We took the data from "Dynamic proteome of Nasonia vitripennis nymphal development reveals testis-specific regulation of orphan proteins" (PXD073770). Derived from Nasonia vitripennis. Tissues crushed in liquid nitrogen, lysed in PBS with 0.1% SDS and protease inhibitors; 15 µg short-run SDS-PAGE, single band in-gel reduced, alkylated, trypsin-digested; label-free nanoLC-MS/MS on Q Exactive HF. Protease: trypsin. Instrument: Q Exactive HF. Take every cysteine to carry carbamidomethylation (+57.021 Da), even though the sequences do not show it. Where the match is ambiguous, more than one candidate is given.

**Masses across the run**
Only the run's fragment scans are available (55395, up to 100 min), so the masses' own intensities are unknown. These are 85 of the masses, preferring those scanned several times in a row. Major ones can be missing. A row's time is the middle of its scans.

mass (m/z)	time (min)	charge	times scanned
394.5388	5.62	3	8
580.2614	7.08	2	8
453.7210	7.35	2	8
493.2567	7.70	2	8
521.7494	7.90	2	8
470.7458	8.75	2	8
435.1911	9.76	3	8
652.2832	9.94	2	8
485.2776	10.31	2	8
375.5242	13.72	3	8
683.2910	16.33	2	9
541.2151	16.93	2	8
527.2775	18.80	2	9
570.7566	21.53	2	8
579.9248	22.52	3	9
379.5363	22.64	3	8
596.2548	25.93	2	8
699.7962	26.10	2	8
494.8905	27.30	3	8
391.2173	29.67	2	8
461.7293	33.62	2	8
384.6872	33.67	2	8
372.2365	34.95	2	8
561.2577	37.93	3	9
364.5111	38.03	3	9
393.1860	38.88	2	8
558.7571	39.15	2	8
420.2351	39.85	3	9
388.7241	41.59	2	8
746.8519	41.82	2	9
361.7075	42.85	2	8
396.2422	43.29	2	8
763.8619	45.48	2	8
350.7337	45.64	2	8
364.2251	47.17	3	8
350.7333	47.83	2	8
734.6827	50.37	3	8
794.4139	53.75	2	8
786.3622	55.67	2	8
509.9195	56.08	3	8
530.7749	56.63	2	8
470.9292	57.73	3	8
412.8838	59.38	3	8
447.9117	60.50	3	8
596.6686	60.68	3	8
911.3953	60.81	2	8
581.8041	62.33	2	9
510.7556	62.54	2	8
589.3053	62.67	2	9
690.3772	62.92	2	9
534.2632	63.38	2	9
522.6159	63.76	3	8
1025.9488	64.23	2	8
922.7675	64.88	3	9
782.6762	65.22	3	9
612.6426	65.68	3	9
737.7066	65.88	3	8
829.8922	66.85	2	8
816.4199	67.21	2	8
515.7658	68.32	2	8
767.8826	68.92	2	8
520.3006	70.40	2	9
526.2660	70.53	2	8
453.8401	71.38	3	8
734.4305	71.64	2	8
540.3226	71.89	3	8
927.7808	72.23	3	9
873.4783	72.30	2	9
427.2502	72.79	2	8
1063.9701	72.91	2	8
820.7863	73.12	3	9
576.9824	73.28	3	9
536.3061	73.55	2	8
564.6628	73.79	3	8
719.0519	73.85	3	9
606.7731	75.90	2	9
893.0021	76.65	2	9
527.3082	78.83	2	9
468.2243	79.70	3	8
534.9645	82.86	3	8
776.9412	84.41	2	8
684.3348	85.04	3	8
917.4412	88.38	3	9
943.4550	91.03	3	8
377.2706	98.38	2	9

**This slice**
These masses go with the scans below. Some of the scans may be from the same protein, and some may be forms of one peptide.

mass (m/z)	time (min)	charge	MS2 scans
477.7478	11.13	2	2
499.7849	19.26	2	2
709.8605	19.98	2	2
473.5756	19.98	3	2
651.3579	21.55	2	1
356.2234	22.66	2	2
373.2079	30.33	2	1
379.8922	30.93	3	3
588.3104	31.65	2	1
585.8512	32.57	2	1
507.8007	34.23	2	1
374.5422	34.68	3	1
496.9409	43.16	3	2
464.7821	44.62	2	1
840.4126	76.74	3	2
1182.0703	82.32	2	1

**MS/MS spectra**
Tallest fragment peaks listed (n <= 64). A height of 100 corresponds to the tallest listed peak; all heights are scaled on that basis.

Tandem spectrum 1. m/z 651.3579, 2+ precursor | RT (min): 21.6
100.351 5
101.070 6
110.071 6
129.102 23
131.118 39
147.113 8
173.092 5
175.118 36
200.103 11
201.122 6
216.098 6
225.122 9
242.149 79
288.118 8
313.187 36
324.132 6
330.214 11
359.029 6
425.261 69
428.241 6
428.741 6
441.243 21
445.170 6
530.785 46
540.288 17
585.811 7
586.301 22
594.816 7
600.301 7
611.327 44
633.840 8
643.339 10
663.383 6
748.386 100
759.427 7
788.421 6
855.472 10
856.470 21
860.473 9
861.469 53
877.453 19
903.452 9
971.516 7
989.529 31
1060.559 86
Ions assigned: 101.07 (imm Q) | 110.07 (imm H) | 175.12 (y1) | 200.10 (internal-QA) | 225.12 (b2-NH3) | 242.15 (b2) | 313.19 (b3) | 324.13 (internal-HAD) | 425.26 (y3) | 441.24 (b4) | 530.79 (y9++) | 540.29 (y4) | 585.81 (y10-H2O++) | 586.30 (y10-NH3++) | 594.82 (y10++) | 611.33 (y5) | 748.39 (y6) | 861.47 (y7) | 877.45 (b8) | 971.52 (y8-H2O) | 989.53 (y8) | 1060.56 (y9)
Top candidate: LQAQIHADHLR
Match confidence: 0.99

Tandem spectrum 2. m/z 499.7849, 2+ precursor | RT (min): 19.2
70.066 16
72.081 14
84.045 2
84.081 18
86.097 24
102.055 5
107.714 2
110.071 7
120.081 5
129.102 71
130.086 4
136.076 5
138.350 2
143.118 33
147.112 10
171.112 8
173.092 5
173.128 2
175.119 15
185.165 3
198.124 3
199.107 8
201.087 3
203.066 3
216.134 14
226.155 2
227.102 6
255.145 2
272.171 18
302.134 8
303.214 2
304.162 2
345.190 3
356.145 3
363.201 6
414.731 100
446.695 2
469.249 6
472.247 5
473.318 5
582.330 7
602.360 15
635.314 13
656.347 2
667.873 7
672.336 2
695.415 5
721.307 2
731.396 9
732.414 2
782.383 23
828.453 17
Ions assigned: 70.07 (imm P) | 72.08 (imm V) | 84.05 (imm E-H2O) | 84.08 (imm K-NH3) | 86.10 (imm L/I) | 102.06 (imm E) | 143.12 (a2) | 171.11 (b2) | 173.09 (internal-EA-CO) | 175.12 (y1) | 199.11 (internal-PE-CO) | 201.09 (internal-EA) | 227.10 (internal-PE) | 303.21 (y2) | 356.15 (internal-PEE) | 414.73 (y7++) | 473.32 (y4) | 602.36 (y5) | 731.40 (y6) | 828.45 (y7)
Top candidate: GIPEEAVKR
Match confidence: 0.99
Looks chimeric with: SKFYAEPR [z=2] - 216.13 (b2) | 272.17 (y2) | 363.20 (b3) | 472.25 (y4) | 635.31 (y5) | 782.38 (y6)

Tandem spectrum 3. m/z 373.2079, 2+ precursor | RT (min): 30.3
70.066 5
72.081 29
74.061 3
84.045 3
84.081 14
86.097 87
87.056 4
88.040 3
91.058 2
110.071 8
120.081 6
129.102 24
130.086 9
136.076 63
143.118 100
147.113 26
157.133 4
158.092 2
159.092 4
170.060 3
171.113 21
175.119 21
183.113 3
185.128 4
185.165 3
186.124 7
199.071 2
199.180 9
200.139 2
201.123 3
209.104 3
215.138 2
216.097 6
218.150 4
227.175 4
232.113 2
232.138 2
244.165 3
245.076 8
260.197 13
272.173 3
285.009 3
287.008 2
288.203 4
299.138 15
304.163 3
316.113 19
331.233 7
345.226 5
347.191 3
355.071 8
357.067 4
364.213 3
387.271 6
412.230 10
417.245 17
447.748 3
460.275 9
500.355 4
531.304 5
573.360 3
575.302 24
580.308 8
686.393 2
Ions assigned: 84.05 (imm E-H2O) | 84.08 (imm K-NH3) | 86.10 (imm L/I) | 88.04 (imm D) | 129.10 (y1-H2O) | 130.09 (y1-NH3) | 143.12 (a2) | 147.11 (y1) | 157.13 (internal-AL-CO) | 171.11 (b2) | 185.13 (internal-AL) | 245.08 (internal-DE) | 260.20 (y2) | 316.11 (internal-DEA) | 331.23 (y3) | 460.28 (y4) | 575.30 (y5)
Top candidate: GLDEALK
Match confidence: 0.85

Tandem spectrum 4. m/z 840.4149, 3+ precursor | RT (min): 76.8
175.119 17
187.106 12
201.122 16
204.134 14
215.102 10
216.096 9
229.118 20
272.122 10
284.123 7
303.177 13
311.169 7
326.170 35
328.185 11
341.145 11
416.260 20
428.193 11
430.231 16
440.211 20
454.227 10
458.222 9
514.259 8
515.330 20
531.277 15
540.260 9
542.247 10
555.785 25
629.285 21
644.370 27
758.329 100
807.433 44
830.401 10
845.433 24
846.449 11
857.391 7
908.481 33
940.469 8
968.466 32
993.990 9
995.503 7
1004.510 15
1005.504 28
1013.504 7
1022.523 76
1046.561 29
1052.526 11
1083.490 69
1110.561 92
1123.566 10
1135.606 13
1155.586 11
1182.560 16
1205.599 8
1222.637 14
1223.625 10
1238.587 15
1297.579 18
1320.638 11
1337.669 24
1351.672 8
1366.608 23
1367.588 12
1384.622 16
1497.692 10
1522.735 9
Ions assigned: 175.12 (y1) | 187.11 (internal-DV-CO) | 201.12 (internal-SL) | 215.10 (internal-DV) | 216.10 (internal-NT) | 229.12 (internal-LD) | 303.18 (y2) | 326.17 (internal-PID) | 328.19 (internal-IDV) | 416.26 (y3) | 428.19 (b7++) | 514.26 (b4) | 515.33 (y4) | 542.25 (b9++) | 629.29 (b5) | 644.37 (y5) | 758.33 (b6) | 807.43 (y6) | 908.48 (y7) | 940.47 (a8) | 968.47 (b8) | 1004.51 (y8-H2O) | 1005.50 (y8-NH3) | 1022.52 (y8) | 1083.49 (b9) | 1135.61 (y9) | 1182.56 (b10) | 1222.64 (y10) | 1297.58 (b11) | 1320.64 (y11-NH3) | 1337.67 (y11) | 1366.61 (b12-H2O) | 1367.59 (b12-NH3) | 1384.62 (b12) | 1497.69 (b13)
Top candidate: RELDDEPIDVDSLNTYEVLQR
Match confidence: 0.99

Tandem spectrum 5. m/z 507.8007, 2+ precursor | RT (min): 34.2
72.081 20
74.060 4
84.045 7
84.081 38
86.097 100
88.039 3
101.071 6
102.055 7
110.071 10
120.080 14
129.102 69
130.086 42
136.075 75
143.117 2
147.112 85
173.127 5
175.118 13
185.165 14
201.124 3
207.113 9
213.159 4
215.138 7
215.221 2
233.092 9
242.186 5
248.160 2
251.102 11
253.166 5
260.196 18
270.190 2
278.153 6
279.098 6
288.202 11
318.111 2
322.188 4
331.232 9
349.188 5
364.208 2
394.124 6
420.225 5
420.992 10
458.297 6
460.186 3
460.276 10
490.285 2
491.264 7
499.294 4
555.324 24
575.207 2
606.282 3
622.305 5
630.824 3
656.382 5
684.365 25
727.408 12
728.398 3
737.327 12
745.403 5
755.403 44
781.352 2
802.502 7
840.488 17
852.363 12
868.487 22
Relative to scan 3, the neutral mass is about 269.19 Da heavier. Shared peaks include scan 3's y1, y2, y3 and y4.
Ions assigned: 84.05 (imm E-H2O) | 84.08 (imm K-NH3) | 86.10 (imm L/I) | 88.04 (imm D) | 102.06 (imm E) | 129.10 (y1-H2O) | 130.09 (y1-NH3) | 147.11 (y1) | 242.19 (y2-H2O) | 253.17 (b2-NH3) | 260.20 (y2) | 270.19 (b2) | 331.23 (y3) | 460.28 (y4) | 555.32 (b5) | 684.37 (b6) | 727.41 (a7) | 745.40 (y7) | 755.40 (b7) | 840.49 (a8) | 868.49 (b8)
Top candidate: LRGLDEALK
Match confidence: 0.99

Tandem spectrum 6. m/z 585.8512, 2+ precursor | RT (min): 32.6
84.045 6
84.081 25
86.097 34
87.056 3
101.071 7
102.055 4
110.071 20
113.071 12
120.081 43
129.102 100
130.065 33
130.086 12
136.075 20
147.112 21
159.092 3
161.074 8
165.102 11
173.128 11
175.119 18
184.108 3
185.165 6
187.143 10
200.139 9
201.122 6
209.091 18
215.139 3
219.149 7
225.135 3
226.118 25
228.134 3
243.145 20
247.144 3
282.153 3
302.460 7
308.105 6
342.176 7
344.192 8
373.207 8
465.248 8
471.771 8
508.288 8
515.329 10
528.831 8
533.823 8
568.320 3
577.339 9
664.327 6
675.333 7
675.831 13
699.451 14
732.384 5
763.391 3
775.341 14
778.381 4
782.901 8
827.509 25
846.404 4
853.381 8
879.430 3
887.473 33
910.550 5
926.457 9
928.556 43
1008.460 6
Ions assigned: 84.05 (imm Q-NH3) | 84.08 (imm K-NH3) | 86.10 (imm L/I) | 87.06 (a1) | 101.07 (imm Q) | 175.12 (y1) | 225.14 (b2-H2O) | 226.12 (b2-NH3) | 243.15 (b2) | 344.19 (b3) | 515.33 (y5) | 528.83 (y10++) | 577.34 (precursor-NH3++) | 699.45 (y7) | 827.51 (y8) | 910.55 (y9-H2O) | 928.56 (y9)
Top candidate: NKTQLAAVIGR
Match confidence: 0.99

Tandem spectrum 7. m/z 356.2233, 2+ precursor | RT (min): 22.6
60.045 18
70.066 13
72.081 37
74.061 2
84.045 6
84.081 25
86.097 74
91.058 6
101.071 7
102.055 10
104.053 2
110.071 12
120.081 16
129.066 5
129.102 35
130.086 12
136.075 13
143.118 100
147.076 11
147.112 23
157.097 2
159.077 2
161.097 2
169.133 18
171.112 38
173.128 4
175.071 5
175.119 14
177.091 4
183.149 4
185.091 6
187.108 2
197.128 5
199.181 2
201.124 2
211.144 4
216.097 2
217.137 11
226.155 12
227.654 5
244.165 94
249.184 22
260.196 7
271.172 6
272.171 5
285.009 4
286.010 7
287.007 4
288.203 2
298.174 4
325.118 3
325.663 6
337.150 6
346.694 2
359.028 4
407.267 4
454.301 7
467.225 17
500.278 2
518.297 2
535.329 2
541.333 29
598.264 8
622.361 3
Ions assigned: 60.05 (imm S) | 70.07 (imm P) | 72.08 (imm V) | 84.08 (imm K-NH3) | 86.10 (imm L/I) | 129.10 (y1-H2O) | 130.09 (y1-NH3) | 143.12 (a2) | 147.11 (y1) | 157.10 (internal-SP-CO) | 171.11 (b2) | 183.15 (internal-PI-CO) | 185.09 (internal-SP) | 187.11 (internal-VS) | 211.14 (internal-PI) | 226.16 (y2-H2O) | 227.65 (y4++) | 244.17 (y2) | 271.17 (y5++) | 298.17 (internal-SPI) | 454.30 (y4) | 541.33 (y5)
Top candidate: AVSPIPK
Match confidence: 0.35

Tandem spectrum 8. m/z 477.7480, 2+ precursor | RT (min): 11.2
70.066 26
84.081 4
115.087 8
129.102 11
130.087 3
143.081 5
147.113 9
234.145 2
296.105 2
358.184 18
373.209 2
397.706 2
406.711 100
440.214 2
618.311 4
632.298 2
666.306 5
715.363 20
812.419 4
Ions assigned: 70.07 (imm P) | 84.08 (imm K-NH3) | 115.09 (a2) | 129.10 (y1-H2O) | 130.09 (y1-NH3) | 143.08 (b2) | 147.11 (y1) | 358.18 (y7++) | 373.21 (y3) | 397.71 (y8-H2O++) | 406.71 (y8++) | 440.21 (internal-PPGTS) | 618.31 (y6) | 715.36 (y7) | 812.42 (y8)
Top candidate: AAPPGTSPEK
Match confidence: 0.99

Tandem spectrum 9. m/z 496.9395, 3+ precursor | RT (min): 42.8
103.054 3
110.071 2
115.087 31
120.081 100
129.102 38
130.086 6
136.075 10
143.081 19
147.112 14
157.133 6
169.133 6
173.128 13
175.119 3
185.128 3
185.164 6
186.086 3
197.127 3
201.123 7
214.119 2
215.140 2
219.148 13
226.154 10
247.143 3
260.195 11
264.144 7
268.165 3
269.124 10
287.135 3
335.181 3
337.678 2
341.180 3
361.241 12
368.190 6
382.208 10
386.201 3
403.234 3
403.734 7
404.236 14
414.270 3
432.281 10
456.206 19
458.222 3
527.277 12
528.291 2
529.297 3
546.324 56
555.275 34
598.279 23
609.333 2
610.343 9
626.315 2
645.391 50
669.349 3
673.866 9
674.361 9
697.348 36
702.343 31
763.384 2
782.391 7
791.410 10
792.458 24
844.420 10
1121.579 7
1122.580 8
Ions assigned: 115.09 (a2) | 120.08 (imm F) | 129.10 (y1-H2O) | 130.09 (y1-NH3) | 143.08 (b2) | 147.11 (y1) | 186.09 (internal-NA) | 197.13 (internal-TI-H2O) | 214.12 (internal-VN) | 215.14 (internal-TI) | 219.15 (internal-VF-CO) | 226.15 (internal-PK) | 247.14 (internal-VF) | 260.20 (y2) | 269.12 (internal-NAT-H2O) | 287.14 (internal-NAT) | 341.18 (internal-PKD) | 361.24 (y3) | 386.20 (internal-VNAT) | 414.27 (y4-H2O) | 432.28 (y4) | 456.21 (internal-PKDD) | 458.22 (internal-KDDV) | 529.30 (y5-NH3) | 546.32 (y5) | 555.28 (internal-PKDDV) | 598.28 (b6) | 645.39 (y6) | 669.35 (a7) | 673.87 (y12++) | 697.35 (b7) | 702.34 (internal-PKDDVF) | 792.46 (y7) | 844.42 (b8) | 1121.58 (y10) | 1122.58 (y10 M+1)
Top candidate: AAPKDDVFVNATIK
Match confidence: 0.99

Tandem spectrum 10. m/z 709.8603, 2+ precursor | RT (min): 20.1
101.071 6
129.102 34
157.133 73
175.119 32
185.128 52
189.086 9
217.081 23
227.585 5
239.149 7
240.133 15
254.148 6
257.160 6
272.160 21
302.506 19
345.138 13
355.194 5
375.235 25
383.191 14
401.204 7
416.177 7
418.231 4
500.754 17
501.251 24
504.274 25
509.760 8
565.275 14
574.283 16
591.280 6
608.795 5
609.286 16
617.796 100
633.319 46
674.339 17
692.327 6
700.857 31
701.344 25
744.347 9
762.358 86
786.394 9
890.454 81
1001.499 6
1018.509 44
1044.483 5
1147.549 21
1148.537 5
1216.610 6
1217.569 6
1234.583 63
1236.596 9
Ions assigned: 101.07 (imm Q) | 157.13 (a2) | 175.12 (y1) | 185.13 (b2) | 189.09 (internal-SE-CO) | 217.08 (internal-SE) | 254.15 (b3-H2O) | 257.16 (internal-QK) | 272.16 (b3) | 345.14 (internal-SEQ) | 375.24 (y3) | 383.19 (b4-H2O) | 401.20 (b4) | 500.75 (y8-H2O++) | 501.25 (y8-NH3++) | 504.27 (y4) | 509.76 (y8++) | 565.28 (y9-H2O++) | 574.28 (y9++) | 608.80 (y10-H2O++) | 609.29 (y10-NH3++) | 617.80 (y10++) | 633.32 (y5) | 674.34 (y11++) | 700.86 (precursor-H2O++) | 701.34 (precursor-NH3++) | 744.35 (y6-H2O) | 762.36 (y6) | 786.39 (b7) | 890.45 (y7) | 1001.50 (y8-NH3) | 1018.51 (y8) | 1044.48 (b9) | 1147.55 (y9) | 1217.57 (y10-NH3) | 1234.58 (y10)
Top candidate: ALSEQKEEESIR
Match confidence: 0.99

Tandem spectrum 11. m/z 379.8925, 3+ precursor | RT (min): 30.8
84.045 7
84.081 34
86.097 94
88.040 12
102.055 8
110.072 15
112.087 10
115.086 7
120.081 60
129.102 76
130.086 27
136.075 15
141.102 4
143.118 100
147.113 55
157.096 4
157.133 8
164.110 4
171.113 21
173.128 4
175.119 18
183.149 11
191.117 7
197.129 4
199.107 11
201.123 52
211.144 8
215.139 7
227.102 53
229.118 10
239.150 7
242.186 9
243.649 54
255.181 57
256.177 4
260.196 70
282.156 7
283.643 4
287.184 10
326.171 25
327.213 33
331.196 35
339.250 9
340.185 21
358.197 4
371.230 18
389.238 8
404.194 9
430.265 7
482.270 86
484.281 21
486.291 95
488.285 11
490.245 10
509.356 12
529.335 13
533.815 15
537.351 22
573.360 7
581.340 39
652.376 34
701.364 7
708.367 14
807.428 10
Ions assigned: 84.05 (imm E-H2O) | 84.08 (imm K-NH3) | 86.10 (imm L/I) | 88.04 (imm D) | 102.06 (imm E) | 112.09 (imm R-NH3) | 129.10 (y1-H2O) | 130.09 (y1-NH3) | 143.12 (a2) | 147.11 (y1) | 164.11 (b3++) | 171.11 (b2) | 183.15 (internal-PL-CO) | 199.11 (internal-PE-CO) | 201.12 (internal-LD-CO) | 211.14 (internal-PL) | 227.10 (internal-PE) | 229.12 (internal-LD) | 242.19 (y2-H2O) | 243.65 (y4++) | 256.18 (internal-VR) | 260.20 (y2) | 326.17 (internal-PLD) | 327.21 (b3) | 340.19 (internal-PEI) | 371.23 (y3-H2O) | 389.24 (y3) | 482.27 (internal-RPLD) | 484.28 (y8++) | 486.29 (y4) | 509.36 (a5) | 533.82 (y9++) | 537.35 (b5) | 652.38 (b6)
Top candidate: AVRPLDPEIK
Match confidence: 0.99

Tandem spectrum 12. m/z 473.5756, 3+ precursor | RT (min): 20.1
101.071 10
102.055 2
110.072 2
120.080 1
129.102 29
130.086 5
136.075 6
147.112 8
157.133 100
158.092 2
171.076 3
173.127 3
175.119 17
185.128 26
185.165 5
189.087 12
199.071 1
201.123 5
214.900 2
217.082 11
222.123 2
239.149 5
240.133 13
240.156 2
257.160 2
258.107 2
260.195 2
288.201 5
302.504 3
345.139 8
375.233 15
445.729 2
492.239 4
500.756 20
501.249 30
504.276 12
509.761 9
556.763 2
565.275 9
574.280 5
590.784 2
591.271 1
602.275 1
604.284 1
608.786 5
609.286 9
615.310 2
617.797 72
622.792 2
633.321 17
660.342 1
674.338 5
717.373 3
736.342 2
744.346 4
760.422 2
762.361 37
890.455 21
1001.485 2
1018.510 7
The same neutral mass as scan 10, in a different charge state and at about the same time. Shared peaks include that scan's y5, y6, y7, y8, y8++, y9++, y10++ and y11++.
Ions assigned: 101.07 (imm Q) | 102.06 (imm E) | 157.13 (a2) | 158.09 (y1-NH3) | 173.13 (internal-LS-CO) | 175.12 (y1) | 185.13 (b2) | 189.09 (internal-SE-CO) | 199.07 (internal-SE-H2O) | 201.12 (internal-LS) | 217.08 (internal-SE) | 257.16 (internal-QK) | 258.11 (internal-EQ) | 288.20 (y2) | 345.14 (internal-SEQ) | 375.23 (y3) | 445.73 (y7++) | 500.76 (y8-H2O++) | 501.25 (y8-NH3++) | 504.28 (y4) | 509.76 (y8++) | 565.28 (y9-H2O++) | 574.28 (y9++) | 608.79 (y10-H2O++) | 609.29 (y10-NH3++) | 615.31 (y5-H2O) | 617.80 (y10++) | 633.32 (y5) | 674.34 (y11++) | 744.35 (y6-H2O) | 762.36 (y6) | 890.46 (y7) | 1001.49 (y8-NH3) | 1018.51 (y8)
Top candidate: ALSEQKEEESIR
Match confidence: 0.99

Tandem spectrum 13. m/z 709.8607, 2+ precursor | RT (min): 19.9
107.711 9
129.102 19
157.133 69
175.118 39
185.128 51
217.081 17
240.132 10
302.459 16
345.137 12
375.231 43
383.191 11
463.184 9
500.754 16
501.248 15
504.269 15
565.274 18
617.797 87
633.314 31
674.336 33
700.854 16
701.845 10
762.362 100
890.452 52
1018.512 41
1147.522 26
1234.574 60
The same precursor as scan 10 and at about the same time. Shared peaks include that scan's y4, y5, y6, y7, y8, y10, y10++ and y11++.
Ions assigned: 157.13 (a2) | 175.12 (y1) | 185.13 (b2) | 217.08 (internal-SE) | 345.14 (internal-SEQ) | 375.23 (y3) | 383.19 (b4-H2O) | 500.75 (y8-H2O++) | 501.25 (y8-NH3++) | 504.27 (y4) | 565.27 (y9-H2O++) | 617.80 (y10++) | 633.31 (y5) | 674.34 (y11++) | 700.85 (precursor-H2O++) | 762.36 (y6) | 890.45 (y7) | 1018.51 (y8) | 1234.57 (y10)
Top candidate: ALSEQKEEESIR
Match confidence: 0.99

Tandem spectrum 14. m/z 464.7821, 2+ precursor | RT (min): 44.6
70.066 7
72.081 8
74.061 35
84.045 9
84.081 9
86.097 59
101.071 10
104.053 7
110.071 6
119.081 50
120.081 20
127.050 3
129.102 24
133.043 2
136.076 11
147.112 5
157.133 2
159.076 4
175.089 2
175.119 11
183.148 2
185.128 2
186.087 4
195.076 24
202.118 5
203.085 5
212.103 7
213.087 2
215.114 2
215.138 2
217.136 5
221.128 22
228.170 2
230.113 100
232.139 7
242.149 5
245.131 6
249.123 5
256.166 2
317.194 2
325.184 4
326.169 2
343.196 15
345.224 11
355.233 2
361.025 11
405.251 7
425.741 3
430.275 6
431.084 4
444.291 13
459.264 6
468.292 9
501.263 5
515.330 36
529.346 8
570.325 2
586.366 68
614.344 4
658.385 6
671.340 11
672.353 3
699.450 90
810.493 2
Compared with scan 6, the neutral mass is about 242.14 Da lighter. Recurring here: that scan's y1, y5 and y7.
Ions assigned: 72.08 (imm V) | 74.06 (a1) | 84.05 (imm Q-NH3) | 86.10 (imm L/I) | 101.07 (imm Q) | 157.13 (internal-LA-CO) | 175.12 (y1) | 185.13 (internal-LA) | 202.12 (a2) | 212.10 (b2-H2O) | 213.09 (b2-NH3) | 215.11 (y2-NH3) | 230.11 (b2) | 232.14 (y2) | 242.15 (internal-QL) | 256.17 (internal-LAA) | 325.18 (b3-H2O) | 326.17 (b3-NH3) | 343.20 (b3) | 345.22 (y3) | 355.23 (internal-LAAV) | 444.29 (y4) | 515.33 (y5) | 586.37 (y6) | 699.45 (y7)
Top candidate: TQLAAVIGR
Match confidence: 0.99
Looks chimeric with: TGLEVIAAR [z=2] - 159.08 (b2) | 317.19 (y3) | 430.28 (y4) | 529.35 (y5) | 658.39 (y6)

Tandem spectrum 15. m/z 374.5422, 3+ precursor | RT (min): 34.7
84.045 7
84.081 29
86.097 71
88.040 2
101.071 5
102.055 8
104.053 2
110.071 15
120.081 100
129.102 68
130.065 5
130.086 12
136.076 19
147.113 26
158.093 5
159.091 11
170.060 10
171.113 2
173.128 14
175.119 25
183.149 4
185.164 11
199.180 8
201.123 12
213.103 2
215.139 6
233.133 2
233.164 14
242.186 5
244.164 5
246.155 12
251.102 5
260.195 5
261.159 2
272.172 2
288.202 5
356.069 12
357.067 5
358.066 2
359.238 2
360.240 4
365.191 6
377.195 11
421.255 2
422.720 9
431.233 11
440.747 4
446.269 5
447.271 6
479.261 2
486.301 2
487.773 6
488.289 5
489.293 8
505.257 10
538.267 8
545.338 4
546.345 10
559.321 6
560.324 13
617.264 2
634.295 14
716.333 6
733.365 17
Ions assigned: 84.05 (imm E-H2O) | 84.08 (imm K-NH3) | 86.10 (imm L/I) | 101.07 (imm Q) | 102.06 (imm E) | 104.05 (imm M) | 120.08 (imm F) | 158.09 (y1-NH3) | 175.12 (y1) | 233.16 (a2) | 242.19 (internal-LK) | 246.16 (y2) | 261.16 (b2) | 377.20 (y3) | 422.72 (y7-NH3++) | 431.23 (y7++) | 479.26 (y8-NH3++) | 487.77 (y8++) | 505.26 (y4) | 617.26 (y5-NH3) | 634.30 (y5) | 716.33 (y6-NH3) | 733.37 (y6)
Top candidate: FLKVEQMAR
Match confidence: 0.99

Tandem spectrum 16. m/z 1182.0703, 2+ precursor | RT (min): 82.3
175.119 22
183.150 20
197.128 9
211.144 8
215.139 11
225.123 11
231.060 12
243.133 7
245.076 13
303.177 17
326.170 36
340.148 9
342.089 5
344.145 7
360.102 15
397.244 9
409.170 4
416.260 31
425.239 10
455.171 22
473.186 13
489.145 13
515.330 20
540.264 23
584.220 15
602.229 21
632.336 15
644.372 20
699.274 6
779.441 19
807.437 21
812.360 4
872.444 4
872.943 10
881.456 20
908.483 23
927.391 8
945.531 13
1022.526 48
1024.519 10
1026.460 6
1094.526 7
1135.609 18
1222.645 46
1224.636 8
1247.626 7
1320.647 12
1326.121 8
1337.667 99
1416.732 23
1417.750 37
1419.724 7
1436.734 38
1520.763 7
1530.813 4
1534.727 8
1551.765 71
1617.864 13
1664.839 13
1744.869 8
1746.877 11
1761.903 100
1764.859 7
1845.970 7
Compared with scan 4, the neutral mass is about 156.10 Da lighter. The peaks in common include scan 4's y4, y5, y6, y7, y8, y9, y10 and y11. Shifted by that mass: that scan's b5 to 473.19 (b4 here), b6 to 602.23 (b5 here), b8 to 812.36 (b7 here), b9 to 927.39 (b8 here), b10 to 1026.46 (b9 here).
Ions assigned: 175.12 (y1) | 183.15 (internal-PI-CO) | 211.14 (internal-PI) | 215.14 (a2) | 225.12 (b2-H2O) | 231.06 (internal-DD) | 243.13 (b2) | 245.08 (internal-DE) | 303.18 (y2) | 326.17 (internal-PID) | 340.15 (b3-H2O) | 344.15 (internal-LDD) | 360.10 (internal-DDE) | 416.26 (y3) | 425.24 (internal-PIDV) | 455.17 (b4-H2O) | 473.19 (b4) | 515.33 (y4) | 540.26 (internal-PIDVD) | 584.22 (b5-H2O) | 602.23 (b5) | 644.37 (y5) | 807.44 (y6) | 812.36 (b7) | 872.44 (y15-H2O++) | 872.94 (y15-NH3++) | 881.46 (y15++) | 908.48 (y7) | 927.39 (b8) | 1022.53 (y8) | 1026.46 (b9) | 1135.61 (y9) | 1222.65 (y10) | 1320.65 (y11-NH3) | 1337.67 (y11) | 1436.73 (y12) | 1534.73 (y13-NH3) | 1551.77 (y13) | 1664.84 (y14) | 1744.87 (y15-NH3) | 1761.90 (y15)
Top candidate: ELDDEPIDVDSLNTYEVLQR
Match confidence: 0.99

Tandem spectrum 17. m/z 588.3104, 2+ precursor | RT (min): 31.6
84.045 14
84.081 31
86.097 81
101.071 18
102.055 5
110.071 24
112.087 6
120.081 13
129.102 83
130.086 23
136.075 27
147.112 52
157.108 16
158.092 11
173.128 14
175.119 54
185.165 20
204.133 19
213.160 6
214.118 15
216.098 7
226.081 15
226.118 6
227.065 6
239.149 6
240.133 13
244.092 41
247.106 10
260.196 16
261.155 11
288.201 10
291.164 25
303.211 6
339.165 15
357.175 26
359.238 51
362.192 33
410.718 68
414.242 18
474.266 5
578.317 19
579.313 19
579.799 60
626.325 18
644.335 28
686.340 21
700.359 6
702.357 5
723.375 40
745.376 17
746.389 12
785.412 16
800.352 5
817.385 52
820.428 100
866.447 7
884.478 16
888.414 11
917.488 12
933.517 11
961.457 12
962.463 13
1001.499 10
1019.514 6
Ions assigned: 84.05 (imm E-H2O) | 86.10 (imm L/I) | 102.06 (imm E) | 112.09 (imm R-NH3) | 136.08 (imm Y) | 157.11 (y1-H2O) | 158.09 (y1-NH3) | 175.12 (y1) | 288.20 (y2) | 359.24 (y3) | 474.27 (y4) | 579.31 (precursor-H2O++) | 579.80 (precursor-NH3++) | 700.36 (y6) | 702.36 (b6) | 800.35 (b7-NH3) | 817.39 (b7) | 888.41 (b8) | 1001.50 (b9) | 1019.51 (y9)
Top candidate: RGVYPEDALR
Match confidence: 0.99
Looks chimeric with: QDLPPPDAAPR [z=2] - 244.09 (b2) | 357.18 (b3) | 414.24 (y4) | 626.33 (y6) | 723.38 (y7) | 820.43 (y8) | 933.52 (y9)

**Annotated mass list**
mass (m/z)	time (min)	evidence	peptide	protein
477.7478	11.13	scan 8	AAPPGTSPEK	MICOS complex subunit MIC60 (A0A7M7LUE4)
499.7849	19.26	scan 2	GIPEEAVKR	MICOS complex subunit MIC60 (A0A7M7LUE4)
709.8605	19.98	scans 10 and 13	ALSEQKEEESIR	MICOS complex subunit MIC60 (A0A7M7LUE4)
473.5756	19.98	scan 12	ALSEQKEEESIR	MICOS complex subunit MIC60 (A0A7M7LUE4)
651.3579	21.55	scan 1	LQAQIHADHLR	MICOS complex subunit MIC60 (A0A7M7LUE4)
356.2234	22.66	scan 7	AVSPIPK (only a guess)	MICOS complex subunit MIC60 (A0A7M7LUE4), if the peptide is right
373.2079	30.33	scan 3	GLDEALK	MICOS complex subunit MIC60 (A0A7M7LUE4)
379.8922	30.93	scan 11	AVRPLDPEIK	MICOS complex subunit MIC60 (A0A7M7LUE4)
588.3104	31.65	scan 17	RGVYPEDALR	MICOS complex subunit MIC60 (A0A7M7LUE4)
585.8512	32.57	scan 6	NKTQLAAVIGR	MICOS complex subunit MIC60 (A0A7M7LUE4)
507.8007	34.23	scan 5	LRGLDEALK	MICOS complex subunit MIC60 (A0A7M7LUE4)
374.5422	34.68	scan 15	FLKVEQMAR	MICOS complex subunit MIC60 (A0A7M7LUE4)
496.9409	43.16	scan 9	AAPKDDVFVNATIK	MICOS complex subunit MIC60 (A0A7M7LUE4)
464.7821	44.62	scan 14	TQLAAVIGR	MICOS complex subunit MIC60 (A0A7M7LUE4)
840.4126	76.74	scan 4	RELDDEPIDVDSLNTYEVLQR	MICOS complex subunit MIC60 (A0A7M7LUE4)
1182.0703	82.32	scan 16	ELDDEPIDVDSLNTYEVLQR	MICOS complex subunit MIC60 (A0A7M7LUE4)

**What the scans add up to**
- Scans 1, 2, 3, 4, 5, 6, 8, 9, 10, 11, 12, 13, 14, 15, 16 and 17: 14 peptides of MICOS complex subunit MIC60 (100123668, A0A7M7LUE4). These scans cover residues 477-487, 504-535, 563-582, 587-618, 621-629 and 664-684 of its 755 residues. Scan 7 may belong here too.